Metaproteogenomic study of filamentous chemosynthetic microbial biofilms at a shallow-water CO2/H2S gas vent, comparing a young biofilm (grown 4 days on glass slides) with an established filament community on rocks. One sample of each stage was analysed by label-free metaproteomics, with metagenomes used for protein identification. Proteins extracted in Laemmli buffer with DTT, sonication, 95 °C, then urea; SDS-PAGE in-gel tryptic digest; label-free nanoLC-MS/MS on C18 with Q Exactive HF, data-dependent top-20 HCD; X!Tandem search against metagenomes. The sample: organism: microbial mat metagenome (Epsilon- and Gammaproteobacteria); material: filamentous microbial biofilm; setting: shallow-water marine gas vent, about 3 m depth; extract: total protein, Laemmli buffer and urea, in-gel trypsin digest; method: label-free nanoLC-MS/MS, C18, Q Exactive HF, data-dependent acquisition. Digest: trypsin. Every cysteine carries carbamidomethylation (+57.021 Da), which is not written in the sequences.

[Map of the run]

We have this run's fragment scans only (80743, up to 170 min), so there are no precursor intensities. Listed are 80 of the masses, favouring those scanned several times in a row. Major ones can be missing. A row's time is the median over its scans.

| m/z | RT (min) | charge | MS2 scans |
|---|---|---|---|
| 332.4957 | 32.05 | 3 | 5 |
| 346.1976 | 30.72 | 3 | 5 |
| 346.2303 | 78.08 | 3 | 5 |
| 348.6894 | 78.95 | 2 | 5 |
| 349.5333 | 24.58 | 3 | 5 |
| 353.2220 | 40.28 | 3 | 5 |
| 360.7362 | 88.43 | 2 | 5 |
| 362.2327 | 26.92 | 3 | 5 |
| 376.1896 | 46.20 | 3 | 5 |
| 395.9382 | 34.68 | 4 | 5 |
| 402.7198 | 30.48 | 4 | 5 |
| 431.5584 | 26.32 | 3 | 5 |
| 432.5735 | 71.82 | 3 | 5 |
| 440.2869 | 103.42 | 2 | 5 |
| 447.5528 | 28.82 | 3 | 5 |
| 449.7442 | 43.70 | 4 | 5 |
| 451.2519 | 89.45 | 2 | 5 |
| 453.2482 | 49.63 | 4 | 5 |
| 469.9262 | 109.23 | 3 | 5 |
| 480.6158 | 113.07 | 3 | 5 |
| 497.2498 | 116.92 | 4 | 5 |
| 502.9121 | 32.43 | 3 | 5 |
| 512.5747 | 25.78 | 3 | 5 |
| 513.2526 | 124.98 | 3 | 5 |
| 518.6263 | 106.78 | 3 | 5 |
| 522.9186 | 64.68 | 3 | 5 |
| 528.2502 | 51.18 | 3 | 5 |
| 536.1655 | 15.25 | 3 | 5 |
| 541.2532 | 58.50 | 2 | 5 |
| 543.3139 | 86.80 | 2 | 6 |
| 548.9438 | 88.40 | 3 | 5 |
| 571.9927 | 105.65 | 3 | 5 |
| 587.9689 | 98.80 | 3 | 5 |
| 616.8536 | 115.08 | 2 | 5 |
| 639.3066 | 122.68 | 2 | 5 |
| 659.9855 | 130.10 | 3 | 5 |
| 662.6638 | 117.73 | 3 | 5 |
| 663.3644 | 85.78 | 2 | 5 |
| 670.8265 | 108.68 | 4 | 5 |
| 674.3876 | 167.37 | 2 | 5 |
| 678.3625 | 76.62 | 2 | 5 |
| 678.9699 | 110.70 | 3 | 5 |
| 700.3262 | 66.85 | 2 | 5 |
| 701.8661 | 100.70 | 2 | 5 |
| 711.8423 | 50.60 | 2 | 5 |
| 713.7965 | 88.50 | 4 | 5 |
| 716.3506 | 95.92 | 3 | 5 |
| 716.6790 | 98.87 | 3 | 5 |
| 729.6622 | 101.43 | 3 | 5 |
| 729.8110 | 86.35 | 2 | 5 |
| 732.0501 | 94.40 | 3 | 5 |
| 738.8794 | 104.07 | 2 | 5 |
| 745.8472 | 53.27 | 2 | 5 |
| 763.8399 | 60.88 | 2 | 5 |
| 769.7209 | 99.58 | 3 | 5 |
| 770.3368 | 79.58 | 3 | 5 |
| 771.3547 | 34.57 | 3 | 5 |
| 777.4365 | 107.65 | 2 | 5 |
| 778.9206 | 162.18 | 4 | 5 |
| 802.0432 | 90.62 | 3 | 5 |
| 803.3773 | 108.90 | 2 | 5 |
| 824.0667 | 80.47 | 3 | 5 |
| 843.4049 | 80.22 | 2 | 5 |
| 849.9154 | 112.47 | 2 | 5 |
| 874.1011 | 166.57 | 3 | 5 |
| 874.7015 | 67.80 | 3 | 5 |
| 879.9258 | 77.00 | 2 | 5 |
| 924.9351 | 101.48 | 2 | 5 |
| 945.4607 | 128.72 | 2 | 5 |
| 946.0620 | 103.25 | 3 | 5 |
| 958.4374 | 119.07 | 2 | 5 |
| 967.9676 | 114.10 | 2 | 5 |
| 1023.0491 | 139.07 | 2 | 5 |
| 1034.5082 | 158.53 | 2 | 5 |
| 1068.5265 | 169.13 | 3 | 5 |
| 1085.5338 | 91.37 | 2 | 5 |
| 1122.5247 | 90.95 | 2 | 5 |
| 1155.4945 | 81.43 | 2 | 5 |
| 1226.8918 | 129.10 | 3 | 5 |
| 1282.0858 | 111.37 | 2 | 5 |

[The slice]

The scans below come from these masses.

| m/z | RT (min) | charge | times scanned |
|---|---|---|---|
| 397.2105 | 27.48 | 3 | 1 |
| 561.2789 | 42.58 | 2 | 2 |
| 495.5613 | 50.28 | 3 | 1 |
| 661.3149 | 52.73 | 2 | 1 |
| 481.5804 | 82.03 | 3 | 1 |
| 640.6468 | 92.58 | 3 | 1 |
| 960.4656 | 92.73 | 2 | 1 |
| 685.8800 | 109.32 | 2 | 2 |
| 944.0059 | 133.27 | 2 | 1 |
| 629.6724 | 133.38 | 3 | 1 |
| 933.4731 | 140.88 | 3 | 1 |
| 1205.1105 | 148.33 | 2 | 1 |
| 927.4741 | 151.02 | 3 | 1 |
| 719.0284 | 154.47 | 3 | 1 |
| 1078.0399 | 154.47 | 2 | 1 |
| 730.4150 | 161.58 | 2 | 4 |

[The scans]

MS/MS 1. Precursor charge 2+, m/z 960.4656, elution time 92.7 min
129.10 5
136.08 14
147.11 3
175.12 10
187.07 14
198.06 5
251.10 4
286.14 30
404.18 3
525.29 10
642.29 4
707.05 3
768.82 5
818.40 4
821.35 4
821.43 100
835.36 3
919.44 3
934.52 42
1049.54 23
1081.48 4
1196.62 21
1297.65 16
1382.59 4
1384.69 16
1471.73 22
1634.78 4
Matched peaks:
  136.08 imm(Y)
  175.12 y1
  187.07 b2
  251.10 internal YS
  286.14 b3
  525.29 y4
  821.43 y7
  934.52 y8
  1049.54 y9
  1081.48 b10-H2O
  1196.62 y10
  1297.65 y11
  1384.69 y12
  1471.73 y13
  1634.78 y14
Candidate sequences:
1. GEVYSSTFDLPAQNHVR [high, 99%]

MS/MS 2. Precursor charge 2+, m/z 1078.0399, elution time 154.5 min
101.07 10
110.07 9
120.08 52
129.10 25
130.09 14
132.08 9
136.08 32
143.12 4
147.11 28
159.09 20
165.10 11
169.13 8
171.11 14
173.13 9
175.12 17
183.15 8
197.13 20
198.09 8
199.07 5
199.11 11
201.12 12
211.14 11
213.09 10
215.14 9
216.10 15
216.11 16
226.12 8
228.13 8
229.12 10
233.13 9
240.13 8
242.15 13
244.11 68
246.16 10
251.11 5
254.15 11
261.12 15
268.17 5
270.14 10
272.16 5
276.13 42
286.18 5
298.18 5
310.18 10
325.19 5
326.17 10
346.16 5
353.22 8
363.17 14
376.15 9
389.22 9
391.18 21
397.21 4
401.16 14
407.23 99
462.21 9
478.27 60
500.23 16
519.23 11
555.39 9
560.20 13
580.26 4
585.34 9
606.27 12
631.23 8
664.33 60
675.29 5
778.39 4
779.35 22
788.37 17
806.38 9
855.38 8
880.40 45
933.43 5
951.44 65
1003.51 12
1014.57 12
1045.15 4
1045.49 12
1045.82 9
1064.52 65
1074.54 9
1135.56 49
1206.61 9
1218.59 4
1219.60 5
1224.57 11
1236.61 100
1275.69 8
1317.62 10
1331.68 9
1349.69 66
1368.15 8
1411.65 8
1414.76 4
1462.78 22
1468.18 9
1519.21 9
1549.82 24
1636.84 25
Matched peaks:
  101.07 imm(Q)
  120.08 imm(F)
  129.10 y1-H2O
  130.09 y1-NH3
  136.08 imm(Y)
  147.11 y1
  159.09 imm(W)
  173.13 internal SL-CO
  197.13 internal LT-H2O
  198.09 internal QS-H2O
  201.12 internal SL
  215.14 internal LT
  216.10 internal QS
  216.11 a2
  233.13 internal PY-CO
  244.11 b2
  261.12 internal PY
  268.17 internal LTA-H2O
  276.13 internal FQ
  286.18 internal LTA
  310.18 y2
  363.17 internal FQS
  389.22 y3-H2O
  391.18 b3
  407.23 y3
  462.21 internal WFQ
  478.27 y4
  519.23 b4
  606.27 b5
  664.33 y6
  675.29 b6-H2O
  778.39 a7
  779.35 y7
  788.37 b7-H2O
  806.38 b7
  880.40 y8
  933.43 y9-H2O
  951.44 y9
  1064.52 y10
  1135.56 y11
  1218.59 y12-H2O
  1219.60 y12-H2O M+1
  1236.61 y12
  1331.68 y13-H2O
  1349.69 y13
  1462.78 y14
  1549.82 y15
  1636.84 y16
Candidate sequences:
1. GWFQSSLLTALATN(deam)GEAPYK [high, 99%]

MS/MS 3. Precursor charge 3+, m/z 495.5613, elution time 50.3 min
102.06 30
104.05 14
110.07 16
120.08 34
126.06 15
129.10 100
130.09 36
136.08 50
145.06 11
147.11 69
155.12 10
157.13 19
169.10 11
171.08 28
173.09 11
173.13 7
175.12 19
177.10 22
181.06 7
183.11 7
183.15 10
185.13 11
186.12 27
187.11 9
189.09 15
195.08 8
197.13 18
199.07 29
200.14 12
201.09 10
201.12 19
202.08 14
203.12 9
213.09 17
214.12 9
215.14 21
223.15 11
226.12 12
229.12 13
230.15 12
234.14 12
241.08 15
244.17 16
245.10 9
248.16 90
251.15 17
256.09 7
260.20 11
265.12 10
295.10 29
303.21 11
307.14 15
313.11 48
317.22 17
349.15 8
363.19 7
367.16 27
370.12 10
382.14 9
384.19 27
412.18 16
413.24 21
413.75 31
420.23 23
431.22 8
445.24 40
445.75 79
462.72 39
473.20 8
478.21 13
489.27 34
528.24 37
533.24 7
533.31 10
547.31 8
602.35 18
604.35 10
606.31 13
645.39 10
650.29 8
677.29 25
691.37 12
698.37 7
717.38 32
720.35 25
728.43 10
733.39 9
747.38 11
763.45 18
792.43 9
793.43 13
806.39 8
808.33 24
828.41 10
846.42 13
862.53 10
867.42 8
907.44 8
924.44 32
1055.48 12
Matched peaks: -
Candidate sequences: no peptide assigned

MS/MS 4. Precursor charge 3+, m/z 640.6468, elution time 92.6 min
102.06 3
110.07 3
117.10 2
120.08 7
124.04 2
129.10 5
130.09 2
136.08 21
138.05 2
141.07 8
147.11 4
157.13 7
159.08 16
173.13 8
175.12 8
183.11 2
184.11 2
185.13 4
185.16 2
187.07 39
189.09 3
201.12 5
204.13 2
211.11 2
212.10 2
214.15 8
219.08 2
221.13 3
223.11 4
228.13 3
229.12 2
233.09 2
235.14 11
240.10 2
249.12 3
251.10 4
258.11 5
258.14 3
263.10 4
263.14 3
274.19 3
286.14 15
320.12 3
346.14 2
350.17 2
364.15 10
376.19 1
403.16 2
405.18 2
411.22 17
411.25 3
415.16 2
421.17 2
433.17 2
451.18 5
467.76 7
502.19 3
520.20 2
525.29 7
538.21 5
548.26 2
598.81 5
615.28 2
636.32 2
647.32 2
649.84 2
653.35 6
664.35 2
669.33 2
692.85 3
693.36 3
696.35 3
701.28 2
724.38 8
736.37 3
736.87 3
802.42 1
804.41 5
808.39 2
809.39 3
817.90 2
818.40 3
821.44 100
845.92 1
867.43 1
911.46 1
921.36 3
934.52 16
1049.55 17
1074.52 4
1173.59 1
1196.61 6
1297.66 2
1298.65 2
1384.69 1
Same neutral mass as scan 1, at another charge and at about the same time. The peaks in common include that scan's y1, y4, y7, y8, y9, y10, y11 and y12.
Matched peaks:
  102.06 imm(E)
  110.07 imm(H)
  120.08 imm(F)
  136.08 imm(Y)
  159.08 a2
  175.12 y1
  187.07 b2
  189.09 internal ST
  201.12 internal EV-CO
  211.11 internal EV-H2O
  221.13 internal TF-CO
  223.11 internal YS-CO
  229.12 internal EV
  233.09 internal YS-H2O
  235.14 internal VY-CO
  249.12 internal TF
  251.10 internal YS
  258.14 a3
  263.10 internal FD
  263.14 internal VY
  274.19 y2
  286.14 b3
  346.14 internal TFD-H2O
  350.17 internal VYS
  364.15 internal TFD
  376.19 internal FDL
  411.22 y7^2
  411.25 y3
  451.18 internal STFD
  467.76 y8^2
  525.29 y4
  548.26 internal PAQNH
  598.81 y10^2
  636.32 y5-NH3
  647.32 internal PAQNHV
  653.35 y5
  692.85 y12^2
  693.36 y12^2 M+1
  724.38 y6
  736.37 y13^2
  736.87 y13^2 M+1
  804.41 y7-NH3
  809.39 y14-NH3^2
  817.90 y14^2
  818.40 y14^2 M+1
  821.44 y7
  867.43 y15^2
  934.52 y8
  1049.55 y9
  1196.61 y10
  1297.66 y11
  1384.69 y12
Candidate sequences:
1. GEVYSSTFDLPAQNHVR [high, 99%]

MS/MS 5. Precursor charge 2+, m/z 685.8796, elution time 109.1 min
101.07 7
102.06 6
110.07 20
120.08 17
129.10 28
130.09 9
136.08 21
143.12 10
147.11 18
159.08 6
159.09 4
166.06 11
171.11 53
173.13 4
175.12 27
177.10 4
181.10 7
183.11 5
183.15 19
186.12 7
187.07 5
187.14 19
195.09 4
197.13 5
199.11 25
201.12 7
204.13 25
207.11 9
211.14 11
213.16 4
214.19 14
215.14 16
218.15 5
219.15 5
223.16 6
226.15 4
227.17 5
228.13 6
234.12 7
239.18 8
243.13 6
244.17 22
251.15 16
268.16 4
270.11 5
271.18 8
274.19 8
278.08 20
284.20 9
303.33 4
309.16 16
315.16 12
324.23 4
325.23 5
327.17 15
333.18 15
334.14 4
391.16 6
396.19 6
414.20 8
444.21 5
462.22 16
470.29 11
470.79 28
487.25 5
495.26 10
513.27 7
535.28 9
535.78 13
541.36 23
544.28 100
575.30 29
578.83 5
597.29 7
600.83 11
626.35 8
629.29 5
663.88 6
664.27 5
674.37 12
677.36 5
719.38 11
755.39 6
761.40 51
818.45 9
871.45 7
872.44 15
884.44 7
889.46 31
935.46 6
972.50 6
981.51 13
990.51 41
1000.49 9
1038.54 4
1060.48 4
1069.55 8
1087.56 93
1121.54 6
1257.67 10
Matched peaks:
  101.07 imm(Q)
  102.06 imm(E)
  129.10 y1-H2O
  130.09 y1-NH3
  143.12 a2
  147.11 y1
  159.08 internal EG-CO
  171.11 b2
  181.10 internal PT-H2O
  183.15 internal LP-CO
  186.12 y2-H2O
  187.07 internal EG
  199.11 internal PT
  204.13 y2
  211.14 internal LP
  213.16 internal VI
  215.14 internal IE-CO
  243.13 internal IE
  268.16 internal GLP
  284.20 b3
  309.16 internal PTQ-H2O
  315.16 y3-H2O
  327.17 internal PTQ
  333.18 y3
  414.20 internal PTQS
  444.21 y4-H2O
  462.22 y4
  513.27 internal PTQSV
  535.28 y10-H2O^2
  535.78 y10-NH3^2
  544.28 y10^2
  575.30 y5
  600.83 y11^2
  626.35 internal PTQSVI
  674.37 y6
  677.36 p-NH3^2
  761.40 y7
  871.45 y8-H2O
  872.44 y8-NH3
  889.46 y8
  972.50 y9-H2O
  990.51 y9
  1069.55 y10-H2O
  1087.56 y10
  1257.67 y12
Candidate sequences:
1. IGLPTQSVIEEGK [high, 99%]

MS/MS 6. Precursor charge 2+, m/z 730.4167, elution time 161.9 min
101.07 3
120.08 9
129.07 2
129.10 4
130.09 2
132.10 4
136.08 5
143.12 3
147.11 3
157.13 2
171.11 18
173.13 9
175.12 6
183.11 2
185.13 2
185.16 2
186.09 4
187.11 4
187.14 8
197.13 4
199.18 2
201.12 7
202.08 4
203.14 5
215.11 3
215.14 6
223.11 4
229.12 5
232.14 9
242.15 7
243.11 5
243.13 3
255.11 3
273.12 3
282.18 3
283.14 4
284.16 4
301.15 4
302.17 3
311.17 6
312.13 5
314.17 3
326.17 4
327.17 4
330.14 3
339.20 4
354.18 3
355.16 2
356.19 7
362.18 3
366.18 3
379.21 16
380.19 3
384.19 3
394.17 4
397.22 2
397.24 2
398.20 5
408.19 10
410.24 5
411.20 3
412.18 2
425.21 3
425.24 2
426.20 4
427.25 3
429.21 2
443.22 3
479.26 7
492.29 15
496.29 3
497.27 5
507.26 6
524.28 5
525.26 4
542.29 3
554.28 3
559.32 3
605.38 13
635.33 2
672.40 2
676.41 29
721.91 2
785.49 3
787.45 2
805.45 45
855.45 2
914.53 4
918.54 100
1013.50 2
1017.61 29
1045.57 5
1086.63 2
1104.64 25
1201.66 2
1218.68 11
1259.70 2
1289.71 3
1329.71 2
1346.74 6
Matched peaks:
  101.07 internal GA-CO
  120.08 imm(F)
  129.07 internal GA
  143.12 a2
  157.13 internal AL-CO
  171.11 b2
  175.12 y1
  185.13 internal AL
  186.09 internal AN
  187.11 internal SV
  202.08 internal NS
  215.11 y2-NH3
  215.14 internal LE-CO
  232.14 y2
  242.15 b3
  243.11 internal GAN
  243.13 internal LE
  255.11 internal ANS-H2O
  273.12 internal ANS
  283.14 internal NSV-H2O
  301.15 internal NSV
  314.17 internal LEA
  330.14 internal GANS
  356.19 b4
  362.18 y3-NH3
  379.21 y3
  425.21 b5-H2O
  426.20 b5-NH3
  427.25 internal LEAL
  443.22 b5
  492.29 y4
  524.28 b6-H2O
  525.26 b6-NH3
  542.29 b6
  605.38 y5
  676.41 y6
  721.91 p-NH3^2
  787.45 y7-H2O
  805.45 y7
  855.45 b9
  918.54 y8
  1017.61 y9
  1086.63 y10-H2O
  1104.64 y10
  1201.66 y11-NH3
  1218.68 y11
  1289.71 y12
  1329.71 y13-NH3
  1346.74 y13
Candidate sequences:
1. LGANSVLEALLFGR [high, 99%]

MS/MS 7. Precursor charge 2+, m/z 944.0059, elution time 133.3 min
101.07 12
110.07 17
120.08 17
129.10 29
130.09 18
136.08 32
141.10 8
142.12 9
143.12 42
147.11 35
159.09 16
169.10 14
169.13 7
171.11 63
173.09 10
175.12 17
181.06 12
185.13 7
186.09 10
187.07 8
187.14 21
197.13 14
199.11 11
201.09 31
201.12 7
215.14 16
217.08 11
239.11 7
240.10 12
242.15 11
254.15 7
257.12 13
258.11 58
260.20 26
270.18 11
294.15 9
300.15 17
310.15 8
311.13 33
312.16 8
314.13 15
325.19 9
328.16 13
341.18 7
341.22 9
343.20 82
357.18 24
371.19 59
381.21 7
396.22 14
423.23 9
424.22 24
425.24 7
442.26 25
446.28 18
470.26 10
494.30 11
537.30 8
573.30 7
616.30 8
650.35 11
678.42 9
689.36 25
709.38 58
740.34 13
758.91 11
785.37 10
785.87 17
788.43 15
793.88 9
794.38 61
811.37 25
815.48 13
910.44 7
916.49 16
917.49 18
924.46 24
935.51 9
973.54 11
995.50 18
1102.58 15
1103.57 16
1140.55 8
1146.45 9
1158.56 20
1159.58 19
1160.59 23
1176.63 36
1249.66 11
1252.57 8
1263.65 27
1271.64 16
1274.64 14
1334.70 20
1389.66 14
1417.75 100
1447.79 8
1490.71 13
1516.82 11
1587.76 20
Matched peaks:
  110.07 imm(H)
  120.08 imm(F)
  129.10 y1-H2O
  130.09 y1-NH3
  136.08 imm(Y)
  147.11 y1
  173.09 a2
  201.09 b2
  240.10 b3-H2O
  258.11 b3
  260.20 y2
  270.18 internal GIV
  300.15 internal EGI
  343.20 a4
  371.19 b4
  442.26 a5
  470.26 b5
  494.30 y4
  678.42 y6
  709.38 y13^2
  758.91 y14^2
  815.48 y7
  973.54 y9
  1102.58 y10
  1249.66 y11
  1417.75 y13
  1516.82 y14
Candidate sequences:
1. AEGIVPAFESAHAIAYLK [high, 99%]

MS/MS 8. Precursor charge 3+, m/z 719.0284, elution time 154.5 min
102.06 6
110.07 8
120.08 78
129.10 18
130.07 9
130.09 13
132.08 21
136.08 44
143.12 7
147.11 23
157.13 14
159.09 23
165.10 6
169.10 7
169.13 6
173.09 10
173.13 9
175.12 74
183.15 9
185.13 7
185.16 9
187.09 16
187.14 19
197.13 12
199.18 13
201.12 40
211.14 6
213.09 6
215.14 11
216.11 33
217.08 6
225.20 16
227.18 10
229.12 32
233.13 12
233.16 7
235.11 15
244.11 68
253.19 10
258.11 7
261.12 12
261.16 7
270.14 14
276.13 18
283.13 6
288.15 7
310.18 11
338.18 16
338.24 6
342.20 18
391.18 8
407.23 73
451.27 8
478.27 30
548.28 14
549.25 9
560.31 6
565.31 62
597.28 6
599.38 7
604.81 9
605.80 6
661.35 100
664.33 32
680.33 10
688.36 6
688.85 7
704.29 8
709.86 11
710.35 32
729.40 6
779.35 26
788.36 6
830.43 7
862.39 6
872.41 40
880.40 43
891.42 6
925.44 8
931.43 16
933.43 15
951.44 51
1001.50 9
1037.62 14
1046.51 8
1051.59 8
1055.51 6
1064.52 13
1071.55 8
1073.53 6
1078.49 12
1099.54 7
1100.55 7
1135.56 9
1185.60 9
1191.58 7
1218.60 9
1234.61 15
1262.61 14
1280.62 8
The same neutral mass as scan 2, at another charge and at about the same time. Shared peaks include scan 2's y3, y4, y6, y7, y8, y9, y10 and y11.
Matched peaks:
  102.06 imm(E)
  120.08 imm(F)
  129.10 y1-H2O
  130.09 y1-NH3
  136.08 imm(Y)
  147.11 y1
  159.09 imm(W)
  216.11 a2
  244.11 b2
  258.11 internal GEA
  270.14 internal SSL-H2O
  288.15 internal SSL
  310.18 y2
  391.18 b3
  407.23 y3
  478.27 y4
  664.33 y6
  779.35 y7
  862.39 y8-H2O
  880.40 y8
  933.43 y9-H2O
  951.44 y9
  1046.51 y10-H2O
  1064.52 y10
  1073.53 b10-H2O
  1135.56 y11
  1218.60 y12-H2O
Candidate sequences:
1. GWFQSSLLTALATN(deam)GEAPYK [high, 99%]

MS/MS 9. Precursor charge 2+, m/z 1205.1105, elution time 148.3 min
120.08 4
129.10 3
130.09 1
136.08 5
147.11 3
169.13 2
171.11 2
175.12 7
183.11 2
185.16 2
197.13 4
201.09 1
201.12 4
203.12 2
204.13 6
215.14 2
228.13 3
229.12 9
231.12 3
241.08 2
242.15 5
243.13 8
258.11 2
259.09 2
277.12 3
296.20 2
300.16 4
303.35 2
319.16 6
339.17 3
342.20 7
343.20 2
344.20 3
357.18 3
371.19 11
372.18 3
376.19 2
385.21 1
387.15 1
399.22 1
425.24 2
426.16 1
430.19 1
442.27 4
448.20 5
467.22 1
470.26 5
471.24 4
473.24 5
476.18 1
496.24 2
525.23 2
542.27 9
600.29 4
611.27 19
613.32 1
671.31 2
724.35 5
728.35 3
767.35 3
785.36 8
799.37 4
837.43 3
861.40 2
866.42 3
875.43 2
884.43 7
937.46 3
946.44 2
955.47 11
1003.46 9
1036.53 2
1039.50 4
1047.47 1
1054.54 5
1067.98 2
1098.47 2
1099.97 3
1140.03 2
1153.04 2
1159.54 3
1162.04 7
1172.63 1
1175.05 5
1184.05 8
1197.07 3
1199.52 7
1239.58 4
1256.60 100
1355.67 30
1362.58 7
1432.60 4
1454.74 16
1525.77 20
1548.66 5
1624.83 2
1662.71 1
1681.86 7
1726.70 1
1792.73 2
Matched peaks: -
Candidate sequences: none found

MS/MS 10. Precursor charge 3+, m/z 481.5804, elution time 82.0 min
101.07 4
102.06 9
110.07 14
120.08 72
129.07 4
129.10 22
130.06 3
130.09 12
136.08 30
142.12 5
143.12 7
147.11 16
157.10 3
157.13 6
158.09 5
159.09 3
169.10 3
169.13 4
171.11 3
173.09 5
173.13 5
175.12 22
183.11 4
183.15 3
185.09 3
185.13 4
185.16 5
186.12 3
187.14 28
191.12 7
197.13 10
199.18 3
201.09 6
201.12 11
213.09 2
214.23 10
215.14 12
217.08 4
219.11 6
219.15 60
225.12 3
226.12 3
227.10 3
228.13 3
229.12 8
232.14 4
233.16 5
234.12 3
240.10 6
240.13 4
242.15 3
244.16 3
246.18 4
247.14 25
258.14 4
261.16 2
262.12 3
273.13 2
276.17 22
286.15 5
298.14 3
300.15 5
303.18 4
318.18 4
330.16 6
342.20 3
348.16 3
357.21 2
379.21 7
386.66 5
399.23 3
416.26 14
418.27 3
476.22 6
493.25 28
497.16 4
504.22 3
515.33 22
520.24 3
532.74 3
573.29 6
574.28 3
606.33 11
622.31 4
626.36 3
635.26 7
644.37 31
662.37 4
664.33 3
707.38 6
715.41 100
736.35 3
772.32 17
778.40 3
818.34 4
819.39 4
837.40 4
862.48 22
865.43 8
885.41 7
Matched peaks:
  102.06 imm(E)
  120.08 imm(F)
  136.08 imm(Y)
  158.09 y1-NH3
  175.12 y1
  232.14 y2
  240.13 b2-H2O
  258.14 b2
  357.21 b3
  379.21 y3
  476.22 y4-NH3
  493.25 y4
  573.29 b5
  606.33 y5
  707.38 y6
  736.35 b6
  819.39 b7-H2O
  837.40 b7
Candidate sequences:
1. KEVSEYTINFGR [high, 99%]

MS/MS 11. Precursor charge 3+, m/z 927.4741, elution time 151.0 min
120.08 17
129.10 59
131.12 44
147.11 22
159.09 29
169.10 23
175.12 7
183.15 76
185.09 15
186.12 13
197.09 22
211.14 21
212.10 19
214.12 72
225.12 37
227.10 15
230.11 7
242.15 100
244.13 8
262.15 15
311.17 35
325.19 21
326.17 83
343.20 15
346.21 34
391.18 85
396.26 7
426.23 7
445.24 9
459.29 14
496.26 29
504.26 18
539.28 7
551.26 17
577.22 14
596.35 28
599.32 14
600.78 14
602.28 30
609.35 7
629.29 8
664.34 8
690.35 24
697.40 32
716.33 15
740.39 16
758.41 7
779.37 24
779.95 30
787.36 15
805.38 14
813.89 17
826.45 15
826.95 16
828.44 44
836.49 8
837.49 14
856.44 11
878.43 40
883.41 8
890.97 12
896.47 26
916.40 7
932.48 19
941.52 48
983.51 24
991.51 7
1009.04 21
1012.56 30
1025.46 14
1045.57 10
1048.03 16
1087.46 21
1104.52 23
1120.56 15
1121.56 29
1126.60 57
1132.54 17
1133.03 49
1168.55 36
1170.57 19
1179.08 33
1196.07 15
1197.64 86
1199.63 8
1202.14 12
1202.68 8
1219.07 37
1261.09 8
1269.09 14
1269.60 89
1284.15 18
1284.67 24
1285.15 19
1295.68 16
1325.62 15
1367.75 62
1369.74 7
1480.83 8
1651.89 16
Matched peaks:
  120.08 imm(F)
  129.10 y1-H2O
  147.11 y1
  186.12 a2
  197.09 b2-NH3
  214.12 b2
  242.15 internal GIA
  311.17 b3
  325.19 internal NPI
  326.17 internal PID
  346.21 y3
  459.29 y4
  539.28 b5
  596.35 y5
  599.32 y11^2
  602.28 internal PIDFE
  697.40 y6
  716.33 internal PIDFEN
  826.45 y16^2
  826.95 y16^2 M+1
  828.44 y7
  856.44 y24^3
  890.97 y17^2
  941.52 y8
  983.51 y19^2
  1012.56 y9
  1048.03 y20^2
  1121.56 y21^2
  1126.60 y10
  1170.57 y22-NH3^2
  1179.08 y22^2
  1197.64 y11
  1284.15 y24^2
  1367.75 y13
  1480.83 y14
  1651.89 y16
Candidate sequences:
1. VNPIDFENAEGNLGIANALMTHLAQK [high, 99%]

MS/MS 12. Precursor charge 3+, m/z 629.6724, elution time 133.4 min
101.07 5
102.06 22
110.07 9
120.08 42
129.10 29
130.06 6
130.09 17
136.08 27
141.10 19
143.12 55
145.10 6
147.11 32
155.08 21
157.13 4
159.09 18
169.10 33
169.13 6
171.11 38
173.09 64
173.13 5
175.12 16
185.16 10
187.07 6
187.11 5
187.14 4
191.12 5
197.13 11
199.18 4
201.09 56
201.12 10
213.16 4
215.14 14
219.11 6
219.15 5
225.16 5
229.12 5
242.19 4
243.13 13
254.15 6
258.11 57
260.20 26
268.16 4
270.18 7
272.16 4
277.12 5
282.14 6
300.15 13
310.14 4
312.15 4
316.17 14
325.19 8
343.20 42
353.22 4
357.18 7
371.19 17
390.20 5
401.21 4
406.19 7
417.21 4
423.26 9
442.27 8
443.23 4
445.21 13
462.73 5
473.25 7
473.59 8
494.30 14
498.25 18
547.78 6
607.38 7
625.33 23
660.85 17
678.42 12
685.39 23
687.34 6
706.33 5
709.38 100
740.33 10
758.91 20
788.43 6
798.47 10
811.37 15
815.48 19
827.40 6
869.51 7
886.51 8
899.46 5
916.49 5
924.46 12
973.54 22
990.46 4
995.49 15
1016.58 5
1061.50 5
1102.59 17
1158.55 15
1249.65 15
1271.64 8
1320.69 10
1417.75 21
The same neutral mass as scan 7, at another charge and at about the same time. The peaks in common include that scan's y6, y7, y9, y10, y11, y13, y13^2 and y14^2.
Matched peaks:
  102.06 imm(E)
  110.07 imm(H)
  120.08 imm(F)
  129.10 y1-H2O
  130.09 y1-NH3
  136.08 imm(Y)
  141.10 internal PA-CO
  143.12 internal GI-CO
  147.11 y1
  169.10 internal PA
  169.13 internal VP-CO
  171.11 internal GI
  173.09 a2
  185.16 internal IV-CO
  187.07 internal EG
  191.12 internal AF-CO
  197.13 internal VP
  201.09 b2
  213.16 internal IV
  219.11 internal AF
  242.19 y2-H2O
  258.11 b3
  260.20 y2
  268.16 internal VPA
  270.18 internal GIV
  277.12 internal FE
  282.14 internal EGI-H2O
  300.15 internal EGI
  316.17 internal PAF
  343.20 a4
  371.19 b4
  423.26 y3
  445.21 internal PAFE
  494.30 y4
  607.38 y5
  625.33 y11^2
  660.85 y12^2
  678.42 y6
  709.38 y13^2
  758.91 y14^2
  815.48 y7
  886.51 y8
  973.54 y9
  1102.59 y10
  1249.65 y11
  1320.69 y12
  1417.75 y13
Candidate sequences:
1. AEGIVPAFESAHAIAYLK [high, 99%]

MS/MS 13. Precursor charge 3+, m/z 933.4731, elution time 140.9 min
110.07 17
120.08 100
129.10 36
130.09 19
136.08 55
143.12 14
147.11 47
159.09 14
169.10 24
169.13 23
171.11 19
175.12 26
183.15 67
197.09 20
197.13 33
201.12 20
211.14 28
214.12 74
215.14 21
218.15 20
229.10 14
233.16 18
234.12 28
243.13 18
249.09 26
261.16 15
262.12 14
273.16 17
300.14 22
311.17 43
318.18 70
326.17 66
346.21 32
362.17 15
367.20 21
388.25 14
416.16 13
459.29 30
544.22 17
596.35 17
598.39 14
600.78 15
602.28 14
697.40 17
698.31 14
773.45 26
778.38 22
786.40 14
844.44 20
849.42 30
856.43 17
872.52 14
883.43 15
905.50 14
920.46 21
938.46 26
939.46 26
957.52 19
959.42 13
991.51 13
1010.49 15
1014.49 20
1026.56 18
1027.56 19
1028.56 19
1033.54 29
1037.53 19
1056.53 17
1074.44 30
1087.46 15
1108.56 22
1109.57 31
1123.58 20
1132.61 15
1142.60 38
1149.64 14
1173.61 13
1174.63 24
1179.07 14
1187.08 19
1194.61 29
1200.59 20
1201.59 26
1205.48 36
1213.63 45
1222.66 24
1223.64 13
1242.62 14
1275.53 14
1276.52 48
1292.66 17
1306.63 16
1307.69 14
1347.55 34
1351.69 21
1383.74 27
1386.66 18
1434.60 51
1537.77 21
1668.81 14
Matched peaks:
  110.07 imm(H)
  120.08 imm(F)
  129.10 y1-H2O
  130.09 y1-NH3
  147.11 y1
  197.09 b2-NH3
  214.12 b2
  311.17 b3
  326.17 internal PID
  346.21 y3
  362.17 internal LM(ox)T
  459.29 y4
  596.35 y5
  602.28 internal PIDFE
  697.40 y6
  844.44 y7
  957.52 y8
  991.51 y19^2
  1028.56 y9
  1142.60 y10
  1149.64 y11-CH4SO
  1187.08 y22^2
  1213.63 y11
  1383.74 y13
Candidate sequences:
1. VNPIDFENAEGNLGIANALM(ox)THLAQK with an M+2 precursor [high, 98%]

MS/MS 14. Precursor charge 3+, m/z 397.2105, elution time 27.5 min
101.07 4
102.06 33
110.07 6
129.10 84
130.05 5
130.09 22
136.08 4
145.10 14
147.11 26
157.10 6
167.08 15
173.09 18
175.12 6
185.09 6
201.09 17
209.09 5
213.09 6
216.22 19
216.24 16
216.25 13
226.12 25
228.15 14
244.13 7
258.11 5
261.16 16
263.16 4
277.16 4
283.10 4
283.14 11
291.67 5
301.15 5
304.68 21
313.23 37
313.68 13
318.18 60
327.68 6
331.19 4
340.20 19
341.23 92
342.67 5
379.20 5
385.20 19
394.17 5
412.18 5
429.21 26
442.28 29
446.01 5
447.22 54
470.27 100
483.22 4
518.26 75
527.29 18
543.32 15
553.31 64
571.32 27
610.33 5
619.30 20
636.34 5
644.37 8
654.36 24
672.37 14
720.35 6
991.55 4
Matched peaks:
  102.06 imm(E)
  129.10 y1-H2O
  130.09 y1-NH3
  145.10 internal TA-CO
  147.11 y1
  173.09 internal TA
  201.09 internal AE
  228.15 b2
  244.13 y2-NH3
  258.11 internal AEG
  261.16 y2
  277.16 b5-H2O^2
  301.15 y3-NH3
  313.23 a3
  318.18 y3
  327.68 b6-H2O^2
  341.23 b3
  429.21 y4-H2O
  442.28 a4
  447.22 y4
  470.27 b4
  518.26 y5
  543.32 a5
  553.31 b5-H2O
  571.32 b5
  619.30 y6
  644.37 a6
  654.36 b6-H2O
  672.37 b6
  720.35 y7
Candidate sequences:
1. RAIETTAEGNK [high, 99%]

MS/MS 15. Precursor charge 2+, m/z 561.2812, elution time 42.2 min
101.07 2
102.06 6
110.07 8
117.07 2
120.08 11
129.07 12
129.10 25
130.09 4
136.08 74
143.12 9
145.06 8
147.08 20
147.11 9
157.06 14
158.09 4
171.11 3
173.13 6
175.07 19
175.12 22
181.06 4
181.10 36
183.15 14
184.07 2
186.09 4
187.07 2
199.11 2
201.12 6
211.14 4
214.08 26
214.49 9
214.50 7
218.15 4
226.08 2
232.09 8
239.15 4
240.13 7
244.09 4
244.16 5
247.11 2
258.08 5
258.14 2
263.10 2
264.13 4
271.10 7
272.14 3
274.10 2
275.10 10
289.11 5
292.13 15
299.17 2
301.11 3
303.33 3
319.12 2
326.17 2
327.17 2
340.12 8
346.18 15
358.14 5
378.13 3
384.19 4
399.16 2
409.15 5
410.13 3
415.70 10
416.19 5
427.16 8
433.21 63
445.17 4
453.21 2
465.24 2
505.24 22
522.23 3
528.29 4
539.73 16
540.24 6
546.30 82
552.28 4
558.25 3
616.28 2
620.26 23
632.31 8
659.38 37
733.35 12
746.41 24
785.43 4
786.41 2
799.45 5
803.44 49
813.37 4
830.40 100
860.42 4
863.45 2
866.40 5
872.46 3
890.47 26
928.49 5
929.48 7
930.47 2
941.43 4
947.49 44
Matched peaks:
  117.07 internal SG-CO
  145.06 internal SG
  147.08 a2
  157.06 b2-H2O
  158.09 y1-NH3
  173.13 internal SI-CO
  175.07 b2
  175.12 y1
  201.12 internal SI
  214.08 b3-H2O
  232.09 b3
  240.13 internal GSI-H2O
  258.14 internal GSI
  272.14 y2-NH3
  289.11 internal SGSG
  301.11 b4-H2O
  319.12 b4
  346.18 y3
  358.14 b5-H2O
  416.19 y4-NH3
  433.21 y4
  445.17 b6-H2O
  465.24 y10-H2O^2
  528.29 y5-H2O
  546.30 y5
  558.25 b7-H2O
  659.38 y6
  746.41 y7
  785.43 y8-H2O
  786.41 y8-NH3
  803.44 y8
  872.46 y9-H2O
  890.47 y9
  929.48 y10-H2O
  930.47 y10-NH3
  947.49 y10
Candidate sequences:
1. SSGSGSIISGNR [high, 99%]

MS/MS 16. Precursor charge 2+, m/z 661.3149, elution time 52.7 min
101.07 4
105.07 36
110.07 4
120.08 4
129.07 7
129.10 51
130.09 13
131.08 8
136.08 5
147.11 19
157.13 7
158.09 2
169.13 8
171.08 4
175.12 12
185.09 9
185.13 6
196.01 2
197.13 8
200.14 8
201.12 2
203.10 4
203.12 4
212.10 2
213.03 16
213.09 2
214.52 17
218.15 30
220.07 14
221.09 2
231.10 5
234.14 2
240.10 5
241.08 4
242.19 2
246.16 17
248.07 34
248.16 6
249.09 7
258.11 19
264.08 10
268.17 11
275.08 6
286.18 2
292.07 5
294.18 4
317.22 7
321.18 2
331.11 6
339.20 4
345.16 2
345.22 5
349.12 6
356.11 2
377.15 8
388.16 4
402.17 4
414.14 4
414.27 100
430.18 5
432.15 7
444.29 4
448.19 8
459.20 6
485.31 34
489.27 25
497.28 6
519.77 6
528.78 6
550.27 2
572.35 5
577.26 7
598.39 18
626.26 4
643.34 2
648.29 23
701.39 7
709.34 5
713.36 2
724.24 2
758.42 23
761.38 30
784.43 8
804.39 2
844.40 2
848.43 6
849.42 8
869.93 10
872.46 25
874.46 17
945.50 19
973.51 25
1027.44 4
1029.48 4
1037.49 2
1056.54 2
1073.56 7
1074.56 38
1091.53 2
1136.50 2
Matched peaks:
  129.10 y1-H2O
  130.09 y1-NH3
  147.11 y1
  157.13 internal LA-CO
  169.13 internal PV-CO
  185.09 internal TT-H2O
  185.13 internal LA
  197.13 internal PV
  200.14 y2-H2O
  201.12 y2-NH3
  203.10 internal TT
  218.15 y2
  220.07 a2
  248.07 b2
  268.17 internal APV
  275.08 internal NC
  317.22 y3
  331.11 b3-H2O
  339.20 internal APVA
  345.16 internal CLA
  349.12 b3
  388.16 internal NCL
  414.27 y4
  432.15 b4-H2O
  459.20 internal NCLA
  485.31 y5
  528.78 y10-H2O^2
  598.39 y6
  724.24 b6
  758.42 y7
  872.46 y8
  973.51 y9
  1056.54 y10-H2O
  1074.56 y10
Candidate sequences:
1. SCTTNCLAPVAK [high, 99%]

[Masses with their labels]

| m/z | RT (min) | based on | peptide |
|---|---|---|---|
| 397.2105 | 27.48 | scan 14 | RAIETTAEGNK |
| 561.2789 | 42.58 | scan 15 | SSGSGSIISGNR |
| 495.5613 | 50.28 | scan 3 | no label |
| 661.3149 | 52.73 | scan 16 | SCTTNCLAPVAK |
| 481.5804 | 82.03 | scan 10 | KEVSEYTINFGR |
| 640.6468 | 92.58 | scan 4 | GEVYSSTFDLPAQNHVR |
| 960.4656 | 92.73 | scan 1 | GEVYSSTFDLPAQNHVR |
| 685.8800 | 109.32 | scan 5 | IGLPTQSVIEEGK |
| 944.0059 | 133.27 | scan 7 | AEGIVPAFESAHAIAYLK |
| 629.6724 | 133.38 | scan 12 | AEGIVPAFESAHAIAYLK |
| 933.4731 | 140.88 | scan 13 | VNPIDFENAEGNLGIANALM(ox)THLAQK with an M+2 precursor |
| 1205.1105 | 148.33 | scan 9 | no label |
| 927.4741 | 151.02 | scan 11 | VNPIDFENAEGNLGIANALMTHLAQK |
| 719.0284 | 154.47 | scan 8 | GWFQSSLLTALATN(deam)GEAPYK |
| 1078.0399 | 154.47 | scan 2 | GWFQSSLLTALATN(deam)GEAPYK |
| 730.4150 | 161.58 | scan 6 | LGANSVLEALLFGR |